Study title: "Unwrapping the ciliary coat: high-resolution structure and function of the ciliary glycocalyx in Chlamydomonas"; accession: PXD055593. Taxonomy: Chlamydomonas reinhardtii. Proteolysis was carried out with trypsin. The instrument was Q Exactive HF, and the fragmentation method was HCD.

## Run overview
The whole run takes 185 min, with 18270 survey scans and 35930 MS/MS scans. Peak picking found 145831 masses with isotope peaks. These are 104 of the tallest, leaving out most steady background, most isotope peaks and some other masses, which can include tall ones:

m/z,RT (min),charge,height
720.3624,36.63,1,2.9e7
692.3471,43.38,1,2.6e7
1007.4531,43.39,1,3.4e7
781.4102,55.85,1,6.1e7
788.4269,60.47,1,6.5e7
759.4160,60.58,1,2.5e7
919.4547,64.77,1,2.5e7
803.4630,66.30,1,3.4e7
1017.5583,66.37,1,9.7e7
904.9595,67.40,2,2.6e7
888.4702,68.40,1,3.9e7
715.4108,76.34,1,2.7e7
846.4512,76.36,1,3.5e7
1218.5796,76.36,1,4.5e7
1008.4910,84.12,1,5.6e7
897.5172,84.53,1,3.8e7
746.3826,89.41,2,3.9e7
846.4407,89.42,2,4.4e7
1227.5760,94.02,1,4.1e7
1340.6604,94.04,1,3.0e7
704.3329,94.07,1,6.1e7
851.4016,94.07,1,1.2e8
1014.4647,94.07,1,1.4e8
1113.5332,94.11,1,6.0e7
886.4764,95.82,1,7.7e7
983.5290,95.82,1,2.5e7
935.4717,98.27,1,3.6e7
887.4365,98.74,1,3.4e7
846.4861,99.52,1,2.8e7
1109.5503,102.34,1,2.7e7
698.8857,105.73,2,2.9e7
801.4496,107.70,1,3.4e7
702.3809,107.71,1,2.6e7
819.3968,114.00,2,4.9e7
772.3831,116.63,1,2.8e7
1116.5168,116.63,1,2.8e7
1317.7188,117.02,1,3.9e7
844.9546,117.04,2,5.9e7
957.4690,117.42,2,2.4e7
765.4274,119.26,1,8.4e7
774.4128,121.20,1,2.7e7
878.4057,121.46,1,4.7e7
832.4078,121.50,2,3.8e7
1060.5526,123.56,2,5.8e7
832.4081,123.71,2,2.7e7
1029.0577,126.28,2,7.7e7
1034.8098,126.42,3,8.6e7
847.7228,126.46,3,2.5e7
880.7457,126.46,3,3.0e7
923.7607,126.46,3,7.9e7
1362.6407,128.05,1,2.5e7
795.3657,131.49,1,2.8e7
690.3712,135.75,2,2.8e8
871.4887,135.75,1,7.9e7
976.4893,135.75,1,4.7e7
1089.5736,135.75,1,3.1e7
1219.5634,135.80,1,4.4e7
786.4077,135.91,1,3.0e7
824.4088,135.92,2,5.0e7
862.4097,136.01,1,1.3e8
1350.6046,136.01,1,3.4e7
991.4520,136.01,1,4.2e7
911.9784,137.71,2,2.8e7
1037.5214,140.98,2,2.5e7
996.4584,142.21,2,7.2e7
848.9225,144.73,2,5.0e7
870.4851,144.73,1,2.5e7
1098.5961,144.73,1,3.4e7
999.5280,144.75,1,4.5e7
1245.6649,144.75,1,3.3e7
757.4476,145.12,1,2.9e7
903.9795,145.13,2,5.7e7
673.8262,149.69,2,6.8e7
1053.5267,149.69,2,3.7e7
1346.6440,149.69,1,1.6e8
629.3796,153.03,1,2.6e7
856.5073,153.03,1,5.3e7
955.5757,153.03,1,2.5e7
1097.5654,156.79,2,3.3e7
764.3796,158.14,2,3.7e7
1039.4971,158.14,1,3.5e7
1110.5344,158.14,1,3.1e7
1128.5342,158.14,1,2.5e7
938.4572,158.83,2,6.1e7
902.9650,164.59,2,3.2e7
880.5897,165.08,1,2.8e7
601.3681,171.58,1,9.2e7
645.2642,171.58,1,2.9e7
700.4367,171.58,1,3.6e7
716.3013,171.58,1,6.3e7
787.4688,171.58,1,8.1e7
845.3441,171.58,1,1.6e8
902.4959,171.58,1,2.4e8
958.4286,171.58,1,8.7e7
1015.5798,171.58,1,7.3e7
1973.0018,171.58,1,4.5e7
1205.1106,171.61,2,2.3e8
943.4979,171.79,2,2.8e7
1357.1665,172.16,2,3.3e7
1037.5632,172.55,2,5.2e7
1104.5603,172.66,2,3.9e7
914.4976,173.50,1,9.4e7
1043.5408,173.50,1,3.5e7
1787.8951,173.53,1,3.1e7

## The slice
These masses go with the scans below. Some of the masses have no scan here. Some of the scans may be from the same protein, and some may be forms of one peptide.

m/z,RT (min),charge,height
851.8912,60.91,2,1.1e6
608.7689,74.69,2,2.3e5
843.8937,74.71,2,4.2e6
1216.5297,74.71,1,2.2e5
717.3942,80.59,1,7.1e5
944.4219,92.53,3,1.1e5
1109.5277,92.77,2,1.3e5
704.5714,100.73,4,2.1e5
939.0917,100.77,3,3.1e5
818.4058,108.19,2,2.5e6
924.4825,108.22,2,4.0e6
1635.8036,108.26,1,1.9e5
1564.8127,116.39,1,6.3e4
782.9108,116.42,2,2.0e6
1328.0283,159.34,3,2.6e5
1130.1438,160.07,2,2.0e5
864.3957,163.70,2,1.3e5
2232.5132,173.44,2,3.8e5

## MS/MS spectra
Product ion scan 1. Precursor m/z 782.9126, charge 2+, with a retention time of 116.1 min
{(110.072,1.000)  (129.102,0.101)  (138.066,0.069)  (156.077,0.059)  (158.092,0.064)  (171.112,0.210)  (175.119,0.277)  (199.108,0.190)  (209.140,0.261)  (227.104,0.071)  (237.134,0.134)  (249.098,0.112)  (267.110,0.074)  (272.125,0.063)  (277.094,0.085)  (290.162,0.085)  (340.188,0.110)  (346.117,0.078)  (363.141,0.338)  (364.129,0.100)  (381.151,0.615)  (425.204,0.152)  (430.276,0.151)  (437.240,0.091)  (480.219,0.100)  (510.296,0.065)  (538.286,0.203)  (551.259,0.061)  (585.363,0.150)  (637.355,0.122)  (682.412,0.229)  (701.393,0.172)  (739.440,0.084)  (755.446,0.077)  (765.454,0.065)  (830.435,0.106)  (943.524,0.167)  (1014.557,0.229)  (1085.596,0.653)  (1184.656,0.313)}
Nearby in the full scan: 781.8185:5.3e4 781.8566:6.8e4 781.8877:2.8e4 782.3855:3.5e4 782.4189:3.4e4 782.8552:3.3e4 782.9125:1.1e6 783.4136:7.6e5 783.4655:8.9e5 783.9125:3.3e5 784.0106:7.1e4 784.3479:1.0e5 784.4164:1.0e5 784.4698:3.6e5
Hits:
  NEHVAALEAAEAALR (confidence 0.99)
Protein: Uncharacterized protein (CHLRE_12g531800v5, A8IVW2)
Peak identities: 110.072: Imm-H; 158.092: y1-NH3; 171.112: int VA; 175.119: y1; 209.140: int HV-CO; 237.134: int HV; 249.098: int EH-H2O; 267.110: int EH; 272.125: int EAA; 363.141: b3-H2O; 364.129: b3-NH3; 381.151: b3; 430.276: y4; 480.219: b4; 551.259: b5; 701.393: y7; 830.435: y8; 943.524: y9; 1014.557: y10; 1085.596: y11; 1184.656: y12

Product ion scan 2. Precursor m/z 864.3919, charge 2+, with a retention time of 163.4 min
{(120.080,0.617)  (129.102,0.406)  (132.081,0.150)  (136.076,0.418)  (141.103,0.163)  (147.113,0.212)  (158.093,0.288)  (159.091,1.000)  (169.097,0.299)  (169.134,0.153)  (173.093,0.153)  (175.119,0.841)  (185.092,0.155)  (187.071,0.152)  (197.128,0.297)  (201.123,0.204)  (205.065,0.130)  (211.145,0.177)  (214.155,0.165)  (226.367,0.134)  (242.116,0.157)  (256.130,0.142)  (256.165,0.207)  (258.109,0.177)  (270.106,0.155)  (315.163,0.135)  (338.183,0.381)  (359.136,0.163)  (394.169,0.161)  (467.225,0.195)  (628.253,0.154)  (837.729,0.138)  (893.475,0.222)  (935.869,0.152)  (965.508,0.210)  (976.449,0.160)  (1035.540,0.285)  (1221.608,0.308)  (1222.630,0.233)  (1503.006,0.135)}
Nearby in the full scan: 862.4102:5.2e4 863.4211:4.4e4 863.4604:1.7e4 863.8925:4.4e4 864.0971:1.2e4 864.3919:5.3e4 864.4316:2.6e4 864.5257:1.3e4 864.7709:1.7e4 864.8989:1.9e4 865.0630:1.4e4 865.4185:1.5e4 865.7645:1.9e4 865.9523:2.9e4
Hits:
  DGWM[Oxidation]GEAAALLEEYR at M+1 (confidence 0.99)
Protein: Uncharacterized protein (CHLRE_12g531800v5, A8IVW2)
Peak identities: 136.076: Imm-Y; 158.093: y1-NH3; 159.091: Imm-W; 175.119: y1; 187.071: int GE; 205.065: int M[Oxidation]G; 256.165: int AAL; 258.109: int GEA; 338.183: y2; 359.136: b3; 467.225: y3; 893.475: y7; 1035.540: y9; 1221.608: y11

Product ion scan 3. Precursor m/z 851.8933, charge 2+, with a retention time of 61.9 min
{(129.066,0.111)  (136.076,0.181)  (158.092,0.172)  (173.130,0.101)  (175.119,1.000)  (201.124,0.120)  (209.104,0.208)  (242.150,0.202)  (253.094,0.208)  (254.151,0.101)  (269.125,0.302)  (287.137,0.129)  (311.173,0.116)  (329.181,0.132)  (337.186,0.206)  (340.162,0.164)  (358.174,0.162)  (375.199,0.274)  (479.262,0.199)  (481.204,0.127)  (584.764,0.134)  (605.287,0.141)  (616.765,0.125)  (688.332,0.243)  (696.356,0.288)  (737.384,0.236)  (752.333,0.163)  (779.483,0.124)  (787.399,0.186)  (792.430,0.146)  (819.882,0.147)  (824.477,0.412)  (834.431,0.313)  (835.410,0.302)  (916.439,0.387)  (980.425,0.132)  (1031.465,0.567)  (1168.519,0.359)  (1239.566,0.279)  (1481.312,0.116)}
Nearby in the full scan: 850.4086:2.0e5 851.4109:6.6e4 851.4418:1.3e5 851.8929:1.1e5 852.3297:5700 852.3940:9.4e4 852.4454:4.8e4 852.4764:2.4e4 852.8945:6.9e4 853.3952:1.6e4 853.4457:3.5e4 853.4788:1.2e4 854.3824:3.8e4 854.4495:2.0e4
Hits:
  GALSAAHDEVM[Oxidation]TEAER (confidence 0.99)
Protein: Uncharacterized protein (CHLRE_12g531800v5, A8IVW2)
Peak identities: 129.066: b2; 158.092: y1-NH3; 175.119: y1; 242.150: b3; 287.137: y2-NH3; 311.173: b4-H2O; 329.181: b4; 358.174: y3-NH3; 375.199: y3; 481.204: int HDEV; 584.764: y10-CH4SO^2; 605.287: y5; 616.765: y10^2; 752.333: y6; 787.399: y7-CH4SO; 916.439: y8-CH4SO; 980.425: y8; 1031.465: y9-CH4SO; 1168.519: y10-CH4SO; 1239.566: y11-CH4SO

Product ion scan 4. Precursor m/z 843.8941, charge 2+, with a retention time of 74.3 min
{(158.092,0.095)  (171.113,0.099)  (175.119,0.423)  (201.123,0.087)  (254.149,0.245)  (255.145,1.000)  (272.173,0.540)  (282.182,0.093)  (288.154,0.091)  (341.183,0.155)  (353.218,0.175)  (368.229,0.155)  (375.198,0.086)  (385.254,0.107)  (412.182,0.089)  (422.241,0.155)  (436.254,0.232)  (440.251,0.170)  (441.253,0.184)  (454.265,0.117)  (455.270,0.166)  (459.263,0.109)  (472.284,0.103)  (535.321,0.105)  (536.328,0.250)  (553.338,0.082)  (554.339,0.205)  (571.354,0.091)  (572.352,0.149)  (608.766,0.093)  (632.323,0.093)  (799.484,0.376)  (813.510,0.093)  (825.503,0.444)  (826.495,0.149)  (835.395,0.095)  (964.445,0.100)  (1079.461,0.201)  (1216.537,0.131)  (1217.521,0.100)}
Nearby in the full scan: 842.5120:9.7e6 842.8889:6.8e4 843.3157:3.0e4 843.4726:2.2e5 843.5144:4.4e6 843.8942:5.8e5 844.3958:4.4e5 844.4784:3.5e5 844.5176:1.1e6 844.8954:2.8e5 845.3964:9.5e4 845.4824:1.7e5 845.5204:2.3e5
Relative to scan 3, the neutral mass is about 16.00 Da lighter. Shared peaks include scan 3's y1 and y3. Shifted by that mass, divided by the ion's charge: scan 3's y8 to 964.445, y10^2 to 608.766.
Hits:
  GALSAAHDEVMTEAER (confidence 0.90)
Protein: Uncharacterized protein (CHLRE_12g531800v5, A8IVW2)
Peak identities: 158.092: y1-NH3; 175.119: y1; 375.198: y3; 608.766: y10^2; 835.395: y7; 964.445: y8; 1079.461: y9; 1216.537: y10

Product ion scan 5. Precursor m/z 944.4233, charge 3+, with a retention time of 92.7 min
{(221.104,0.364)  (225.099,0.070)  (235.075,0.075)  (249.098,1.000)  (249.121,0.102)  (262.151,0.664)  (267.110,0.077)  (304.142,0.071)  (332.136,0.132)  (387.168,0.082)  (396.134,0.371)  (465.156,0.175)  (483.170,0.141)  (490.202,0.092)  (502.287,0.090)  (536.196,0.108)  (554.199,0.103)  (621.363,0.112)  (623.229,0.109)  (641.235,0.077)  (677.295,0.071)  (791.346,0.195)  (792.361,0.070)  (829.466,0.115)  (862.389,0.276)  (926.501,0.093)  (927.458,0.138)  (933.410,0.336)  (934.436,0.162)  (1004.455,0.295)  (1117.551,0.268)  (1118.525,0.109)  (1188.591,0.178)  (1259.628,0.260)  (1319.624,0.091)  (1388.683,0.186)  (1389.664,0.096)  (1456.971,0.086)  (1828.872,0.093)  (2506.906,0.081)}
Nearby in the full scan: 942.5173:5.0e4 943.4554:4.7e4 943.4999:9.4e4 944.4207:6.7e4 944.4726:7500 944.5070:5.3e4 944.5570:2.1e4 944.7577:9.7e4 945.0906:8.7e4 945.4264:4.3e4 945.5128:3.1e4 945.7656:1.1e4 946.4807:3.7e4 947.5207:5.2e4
Hits:
  [Gln->pyro-Glu]-QHM[Oxidation]SASYSSGLASHEAALAAAGGHYDSR (confidence 0.99)
Protein: Uncharacterized protein (CHLRE_12g531800v5, A8IVW2)
Peak identities: 221.104: a2; 225.099: int SH; 235.075: int M[Oxidation]S; 249.098: b2; 262.151: y2; 267.110: int HE; 332.136: b3-CH4SO; 387.168: y7-H2O^2; 396.134: b3; 465.156: b4-H2O; 483.170: b4; 490.202: b5-CH4SO; 536.196: b5-H2O; 554.199: b5; 623.229: b6-H2O; 641.235: b6; 677.295: y5; 791.346: y7; 862.389: y8; 927.458: y19^2; 933.410: y9; 1004.455: y10; 1117.551: y11; 1188.591: y12; 1259.628: y13

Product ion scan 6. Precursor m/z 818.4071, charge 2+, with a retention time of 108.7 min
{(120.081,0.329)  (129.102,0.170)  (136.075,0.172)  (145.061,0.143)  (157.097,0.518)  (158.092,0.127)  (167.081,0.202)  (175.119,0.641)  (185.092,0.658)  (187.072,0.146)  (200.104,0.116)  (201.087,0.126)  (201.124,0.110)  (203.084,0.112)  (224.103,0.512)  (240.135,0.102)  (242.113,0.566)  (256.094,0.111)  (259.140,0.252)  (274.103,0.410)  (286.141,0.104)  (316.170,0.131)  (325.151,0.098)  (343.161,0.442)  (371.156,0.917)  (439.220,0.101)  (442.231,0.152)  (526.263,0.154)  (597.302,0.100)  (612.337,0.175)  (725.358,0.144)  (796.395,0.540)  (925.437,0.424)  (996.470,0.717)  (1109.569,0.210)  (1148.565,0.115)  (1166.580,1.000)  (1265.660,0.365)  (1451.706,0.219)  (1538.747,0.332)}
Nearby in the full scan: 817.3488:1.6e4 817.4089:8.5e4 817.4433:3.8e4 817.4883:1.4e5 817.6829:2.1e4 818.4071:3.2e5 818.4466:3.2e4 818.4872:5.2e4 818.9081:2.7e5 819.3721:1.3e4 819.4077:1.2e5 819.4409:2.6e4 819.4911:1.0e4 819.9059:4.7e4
Hits:
  PSGEVGLAEAQASYTR (confidence 0.99)
Protein: Uncharacterized protein (CHLRE_12g531800v5, A8IVW2)
Peak identities: 136.075: Imm-Y; 145.061: int SG; 157.097: a2; 158.092: y1-NH3; 167.081: b2-H2O; 175.119: y1; 185.092: b2; 187.072: int GE; 200.104: int AQ; 201.087: int AE; 224.103: b3-H2O; 242.113: b3; 256.094: int SGE-H2O; 259.140: y2-NH3; 274.103: int SGE; 286.141: int GEV; 343.161: a4; 371.156: b4; 526.263: y4; 597.302: y5; 725.358: y6; 796.395: y7; 925.437: y8; 996.470: y9; 1109.569: y10; 1148.565: y11-H2O; 1166.580: y11; 1265.660: y12; 1451.706: y14; 1538.747: y15

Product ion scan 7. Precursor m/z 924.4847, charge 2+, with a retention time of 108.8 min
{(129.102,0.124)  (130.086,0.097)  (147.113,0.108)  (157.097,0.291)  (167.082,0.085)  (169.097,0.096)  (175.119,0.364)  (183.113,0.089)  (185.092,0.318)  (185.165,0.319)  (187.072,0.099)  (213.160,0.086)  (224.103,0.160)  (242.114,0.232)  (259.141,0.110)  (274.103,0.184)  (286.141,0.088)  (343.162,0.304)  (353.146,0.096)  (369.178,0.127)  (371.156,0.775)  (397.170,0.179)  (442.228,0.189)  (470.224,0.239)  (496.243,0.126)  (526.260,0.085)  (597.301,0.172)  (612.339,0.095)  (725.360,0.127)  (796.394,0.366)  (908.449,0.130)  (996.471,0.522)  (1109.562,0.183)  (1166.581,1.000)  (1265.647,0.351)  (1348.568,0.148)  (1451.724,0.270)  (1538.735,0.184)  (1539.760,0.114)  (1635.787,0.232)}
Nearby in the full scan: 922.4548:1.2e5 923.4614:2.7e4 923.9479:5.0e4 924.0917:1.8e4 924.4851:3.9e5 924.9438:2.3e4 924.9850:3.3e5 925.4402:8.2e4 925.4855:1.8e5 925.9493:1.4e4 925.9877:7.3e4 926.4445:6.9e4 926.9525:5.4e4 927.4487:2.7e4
Compared with scan 6, the neutral mass is about 212.16 Da heavier. The peaks in common include that scan's y6, y7, y9, y10, y11, y12, y14 and y15.
Hits:
  VLPSGEVGLAEAQASYTR (confidence 0.99)
Protein: Uncharacterized protein (CHLRE_12g531800v5, A8IVW2)
Peak identities: 129.102: int VG-CO; 157.097: int VG; 167.082: int PS-H2O; 175.119: y1; 185.092: int PS; 185.165: a2; 187.072: int GE; 213.160: b2; 224.103: int PSG-H2O; 242.114: int PSG; 259.141: y2-NH3; 274.103: int SGE; 286.141: int GEV; 343.162: int GEVG; 371.156: int PSGE; 470.224: int PSGEV; 526.260: y4; 597.301: y5; 725.360: y6; 796.394: y7; 996.471: y9; 1109.562: y10; 1166.581: y11; 1265.647: y12; 1451.724: y14; 1538.735: y15; 1635.787: y16

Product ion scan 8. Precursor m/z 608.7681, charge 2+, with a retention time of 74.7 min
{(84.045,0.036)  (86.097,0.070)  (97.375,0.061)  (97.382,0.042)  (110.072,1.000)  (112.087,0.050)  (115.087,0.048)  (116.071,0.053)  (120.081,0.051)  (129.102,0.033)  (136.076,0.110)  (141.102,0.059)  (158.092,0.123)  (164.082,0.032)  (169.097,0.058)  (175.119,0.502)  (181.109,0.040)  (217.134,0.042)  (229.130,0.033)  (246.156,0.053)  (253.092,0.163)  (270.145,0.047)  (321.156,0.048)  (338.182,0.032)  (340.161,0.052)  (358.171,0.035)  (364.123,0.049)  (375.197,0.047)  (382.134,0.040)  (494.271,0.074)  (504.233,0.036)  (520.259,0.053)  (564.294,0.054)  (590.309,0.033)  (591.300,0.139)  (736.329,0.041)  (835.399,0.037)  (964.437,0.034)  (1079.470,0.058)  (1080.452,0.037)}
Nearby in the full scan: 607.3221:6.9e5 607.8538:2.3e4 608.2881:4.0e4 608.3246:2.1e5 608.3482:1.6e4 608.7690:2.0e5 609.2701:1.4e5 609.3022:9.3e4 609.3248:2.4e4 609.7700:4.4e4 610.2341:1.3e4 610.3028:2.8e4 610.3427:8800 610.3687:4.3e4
Relative to scan 4, this peptide measures about 470.25 Da lighter. The two peak together, so the shorter may have broken off the longer in the ion source. Recurring here: that scan's y1, y3, y7, y8 and y9.
Hits:
  HDEVMTEAER (confidence 0.99)
Protein: Uncharacterized protein (CHLRE_12g531800v5, A8IVW2)
Peak identities: 84.045: Imm-E-H2O; 110.072: Imm-H; 112.087: Imm-R-NH3; 158.092: y1-NH3; 175.119: y1; 253.092: b2; 358.171: y3-NH3; 364.123: b3-H2O; 375.197: y3; 382.134: b3; 504.233: y4; 736.329: y6; 835.399: y7; 964.437: y8; 1079.470: y9

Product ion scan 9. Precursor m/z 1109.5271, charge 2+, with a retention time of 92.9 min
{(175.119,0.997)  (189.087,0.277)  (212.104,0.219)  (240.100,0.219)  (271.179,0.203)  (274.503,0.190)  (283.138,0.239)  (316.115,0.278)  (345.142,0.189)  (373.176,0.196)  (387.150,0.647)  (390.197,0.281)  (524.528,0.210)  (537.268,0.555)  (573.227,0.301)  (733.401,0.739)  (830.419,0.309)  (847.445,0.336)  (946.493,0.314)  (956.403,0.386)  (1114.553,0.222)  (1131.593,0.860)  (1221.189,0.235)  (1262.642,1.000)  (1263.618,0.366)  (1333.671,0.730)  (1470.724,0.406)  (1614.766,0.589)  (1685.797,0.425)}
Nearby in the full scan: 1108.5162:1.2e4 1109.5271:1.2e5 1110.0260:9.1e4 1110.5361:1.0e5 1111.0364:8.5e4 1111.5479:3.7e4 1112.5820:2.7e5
Hits:
  TSSEQAGSHAMGQVNPNAYLR (confidence 0.99)
Protein: Uncharacterized protein (CHLRE_12g531800v5, A8IVW2)
Peak identities: 175.119: y1; 189.087: b2; 212.104: int NP; 271.179: y2-NH3; 283.138: int PNA; 345.142: int SEQ; 387.150: b4-H2O; 733.401: y6; 830.419: y7-NH3; 847.445: y7; 946.493: y8; 956.403: b10; 1114.553: y10-NH3; 1131.593: y10; 1262.642: y11; 1333.671: y12; 1470.724: y13; 1614.766: y15; 1685.797: y16

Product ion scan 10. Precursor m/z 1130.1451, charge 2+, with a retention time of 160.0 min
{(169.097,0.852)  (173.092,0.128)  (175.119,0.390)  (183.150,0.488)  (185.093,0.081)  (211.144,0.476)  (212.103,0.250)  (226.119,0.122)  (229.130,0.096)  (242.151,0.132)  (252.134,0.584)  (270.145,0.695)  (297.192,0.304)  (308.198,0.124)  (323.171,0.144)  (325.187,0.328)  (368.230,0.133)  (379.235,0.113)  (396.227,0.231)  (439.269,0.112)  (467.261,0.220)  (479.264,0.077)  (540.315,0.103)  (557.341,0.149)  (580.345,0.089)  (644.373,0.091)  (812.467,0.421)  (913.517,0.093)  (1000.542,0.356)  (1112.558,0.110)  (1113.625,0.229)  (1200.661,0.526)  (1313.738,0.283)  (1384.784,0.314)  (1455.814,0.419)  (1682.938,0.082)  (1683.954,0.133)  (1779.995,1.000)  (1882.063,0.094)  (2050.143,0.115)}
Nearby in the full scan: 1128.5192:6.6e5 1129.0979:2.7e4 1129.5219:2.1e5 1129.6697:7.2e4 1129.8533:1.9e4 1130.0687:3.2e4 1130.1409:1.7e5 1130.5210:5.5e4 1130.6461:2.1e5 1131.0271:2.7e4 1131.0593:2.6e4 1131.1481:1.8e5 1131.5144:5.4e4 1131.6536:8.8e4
Hits:
  PLPATPGGIAALSISTPASPLTAR (confidence 0.99)
Protein: Uncharacterized protein (CHLRE_12g531800v5, A8IVW2)
Peak identities: 169.097: int PA; 173.092: int AT; 175.119: y1; 183.150: a2; 185.093: int SP; 211.144: b2; 212.103: int PGG; 229.130: y2-NH3; 242.151: int GIA; 252.134: int PAT-H2O; 270.145: int PAT; 308.198: b3; 325.187: int PGGI; 379.235: b4; 396.227: int PGGIA; 467.261: int PGGIAA; 540.315: y5-NH3; 557.341: y5; 644.373: y6; 812.467: y8; 913.517: y9; 1000.542: y10; 1113.625: y11; 1200.661: y12; 1313.738: y13; 1384.784: y14; 1455.814: y15; 1682.938: y18; 1683.954: y18 isotope; 1779.995: y19

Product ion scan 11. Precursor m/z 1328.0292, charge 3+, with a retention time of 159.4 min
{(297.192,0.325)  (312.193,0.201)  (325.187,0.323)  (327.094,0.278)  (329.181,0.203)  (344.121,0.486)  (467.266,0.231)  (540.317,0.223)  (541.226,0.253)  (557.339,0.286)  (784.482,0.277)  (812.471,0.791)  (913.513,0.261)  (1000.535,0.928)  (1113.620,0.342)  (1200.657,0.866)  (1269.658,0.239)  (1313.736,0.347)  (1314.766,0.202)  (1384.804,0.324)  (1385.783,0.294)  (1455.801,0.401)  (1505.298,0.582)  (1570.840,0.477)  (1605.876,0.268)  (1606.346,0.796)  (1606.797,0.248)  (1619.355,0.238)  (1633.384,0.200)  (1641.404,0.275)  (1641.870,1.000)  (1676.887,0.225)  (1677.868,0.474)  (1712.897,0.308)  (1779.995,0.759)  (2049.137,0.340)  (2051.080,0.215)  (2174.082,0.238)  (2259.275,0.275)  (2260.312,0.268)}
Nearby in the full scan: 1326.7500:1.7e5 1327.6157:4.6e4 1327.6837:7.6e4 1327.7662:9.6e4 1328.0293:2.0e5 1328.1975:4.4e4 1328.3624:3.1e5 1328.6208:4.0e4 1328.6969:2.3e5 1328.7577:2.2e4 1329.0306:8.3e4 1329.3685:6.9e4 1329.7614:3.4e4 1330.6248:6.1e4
Hits:
  TLNNDAAAAMSQYN[Deamidated]TRPLPATPGGIAALSISTPASPLTAR (confidence 0.45)
  TLNNDAAAAMSQ[Deamidated]YNTRPLPATPGGIAALSISTPASPLTAR (confidence 0.40)
Localization is not certain.
Protein: Uncharacterized protein (CHLRE_12g531800v5, A8IVW2)
Peak identities for the leading candidate: 312.193: int PLT; 325.187: int PGGI; 329.181: b3; 344.121: int NND; 540.317: y5-NH3; 541.226: b5-NH3; 557.339: y5; 812.471: y8; 913.513: y9; 1000.535: y10; 1113.620: y11; 1200.657: y12; 1313.736: y13; 1384.804: y14; 1455.801: y15; 1505.298: y30^2; 1570.840: y31^2; 1606.346: y32^2; 1641.870: y33^2; 1712.897: y35^2; 1779.995: y19; 2049.137: y22; 2259.275: y24

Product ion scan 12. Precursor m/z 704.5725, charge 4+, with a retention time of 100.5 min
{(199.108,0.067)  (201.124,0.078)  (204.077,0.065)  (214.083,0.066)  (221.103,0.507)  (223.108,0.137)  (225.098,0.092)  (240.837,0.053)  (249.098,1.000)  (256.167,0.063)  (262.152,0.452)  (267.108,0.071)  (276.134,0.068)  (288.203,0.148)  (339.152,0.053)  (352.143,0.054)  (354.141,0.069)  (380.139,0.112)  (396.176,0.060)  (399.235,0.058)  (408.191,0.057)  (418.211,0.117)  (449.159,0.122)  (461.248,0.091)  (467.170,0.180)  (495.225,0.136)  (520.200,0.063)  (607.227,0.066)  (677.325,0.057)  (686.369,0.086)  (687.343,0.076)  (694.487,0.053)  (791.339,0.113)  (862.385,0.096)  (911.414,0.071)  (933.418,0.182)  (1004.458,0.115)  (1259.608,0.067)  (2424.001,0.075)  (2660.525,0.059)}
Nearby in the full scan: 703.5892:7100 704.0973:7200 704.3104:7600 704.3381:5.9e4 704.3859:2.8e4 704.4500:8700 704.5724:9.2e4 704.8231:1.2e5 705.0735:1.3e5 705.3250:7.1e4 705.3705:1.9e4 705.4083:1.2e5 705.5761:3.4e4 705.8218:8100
Relative to scan 5, the neutral mass is about 15.99 Da lighter. The peaks in common include scan 5's b2, y2, y7, y8, y9, y10 and y13. Moved by the same mass: that scan's b3 to 380.139.
Hits:
  [Gln->pyro-Glu]-QHMSASYSSGLASHEAALAAAGGHYDSR (confidence 0.90)
Protein: Uncharacterized protein (CHLRE_12g531800v5, A8IVW2)
Peak identities: 221.103: a2; 225.098: int SH; 249.098: b2; 256.167: int AAL; 262.152: y2; 267.108: int HE; 339.152: y5^2; 352.143: a3; 354.141: int SHE; 380.139: b3; 396.176: y7^2; 449.159: b4-H2O; 467.170: b4; 520.200: b5-H2O; 607.227: b6-H2O; 791.339: y7; 862.385: y8; 933.418: y9; 1004.458: y10; 1259.608: y13

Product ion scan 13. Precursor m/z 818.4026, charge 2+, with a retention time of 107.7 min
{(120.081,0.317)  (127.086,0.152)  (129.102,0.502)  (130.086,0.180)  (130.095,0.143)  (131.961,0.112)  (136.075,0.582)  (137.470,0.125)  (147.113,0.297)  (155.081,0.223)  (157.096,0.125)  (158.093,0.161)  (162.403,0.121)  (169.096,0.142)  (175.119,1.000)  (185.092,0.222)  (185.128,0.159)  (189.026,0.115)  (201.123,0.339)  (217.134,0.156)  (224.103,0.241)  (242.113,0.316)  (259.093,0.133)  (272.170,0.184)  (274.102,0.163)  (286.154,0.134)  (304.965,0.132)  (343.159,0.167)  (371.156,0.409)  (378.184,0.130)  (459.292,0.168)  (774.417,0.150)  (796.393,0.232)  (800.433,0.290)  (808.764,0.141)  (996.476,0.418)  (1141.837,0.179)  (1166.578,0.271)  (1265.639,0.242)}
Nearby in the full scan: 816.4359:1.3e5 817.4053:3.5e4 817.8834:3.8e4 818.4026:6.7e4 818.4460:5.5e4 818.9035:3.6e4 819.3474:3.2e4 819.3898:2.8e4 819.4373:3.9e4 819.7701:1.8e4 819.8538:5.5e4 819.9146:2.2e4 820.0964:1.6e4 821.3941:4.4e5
Same precursor as scan 6. Shared peaks include that scan's b2, b3, b4, y1, y7, y9, y11 and y12.
Hits:
  PSGEVGLAEAQASYTR (confidence 0.90)
Protein: Uncharacterized protein (CHLRE_12g531800v5, A8IVW2)
Peak identities: 136.075: Imm-Y; 157.096: a2; 158.093: y1-NH3; 175.119: y1; 185.092: b2; 185.128: int LA; 224.103: b3-H2O; 242.113: b3; 274.102: int SGE; 343.159: a4; 371.156: b4; 796.393: y7; 996.476: y9; 1166.578: y11; 1265.639: y12

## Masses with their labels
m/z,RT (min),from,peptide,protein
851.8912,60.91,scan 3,GALSAAHDEVM[Oxidation]TEAER,Uncharacterized protein (A8IVW2)
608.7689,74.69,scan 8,HDEVMTEAER,Uncharacterized protein (A8IVW2)
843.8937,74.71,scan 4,GALSAAHDEVMTEAER,Uncharacterized protein (A8IVW2)
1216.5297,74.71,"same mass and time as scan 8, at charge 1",HDEVMTEAER,Uncharacterized protein (A8IVW2)
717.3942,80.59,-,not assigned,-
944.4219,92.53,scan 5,[Gln->pyro-Glu]-QHM[Oxidation]SASYSSGLASHEAALAAAGGHYDSR,Uncharacterized protein (A8IVW2)
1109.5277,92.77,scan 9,TSSEQAGSHAMGQVNPNAYLR,Uncharacterized protein (A8IVW2)
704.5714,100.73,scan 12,[Gln->pyro-Glu]-QHMSASYSSGLASHEAALAAAGGHYDSR,Uncharacterized protein (A8IVW2)
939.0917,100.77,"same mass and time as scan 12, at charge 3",[Gln->pyro-Glu]-QHMSASYSSGLASHEAALAAAGGHYDSR,Uncharacterized protein (A8IVW2)
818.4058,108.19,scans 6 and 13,PSGEVGLAEAQASYTR,Uncharacterized protein (A8IVW2)
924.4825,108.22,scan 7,VLPSGEVGLAEAQASYTR,Uncharacterized protein (A8IVW2)
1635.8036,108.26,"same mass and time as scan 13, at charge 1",PSGEVGLAEAQASYTR,Uncharacterized protein (A8IVW2)
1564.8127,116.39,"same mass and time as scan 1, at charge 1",NEHVAALEAAEAALR,Uncharacterized protein (A8IVW2)
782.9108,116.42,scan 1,NEHVAALEAAEAALR,Uncharacterized protein (A8IVW2)
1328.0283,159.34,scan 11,TLNNDAAAAMSQYN[Deamidated]TRPLPATPGGIAALSISTPASPLTAR (site uncertain),Uncharacterized protein (A8IVW2)
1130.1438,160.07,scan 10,PLPATPGGIAALSISTPASPLTAR,Uncharacterized protein (A8IVW2)
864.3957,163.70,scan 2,DGWM[Oxidation]GEAAALLEEYR at M+1,Uncharacterized protein (A8IVW2)
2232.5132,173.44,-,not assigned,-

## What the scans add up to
- Scans 1, 2, 3, 4, 5, 6, 7, 8, 9, 10, 11, 12 and 13: 10 peptides of Uncharacterized protein (CHLRE_12g531800v5, A8IVW2). These scans cover residues 174-234, 318-333, 360-377, 384-398, 409-436 and 472-486 of its 507 residues.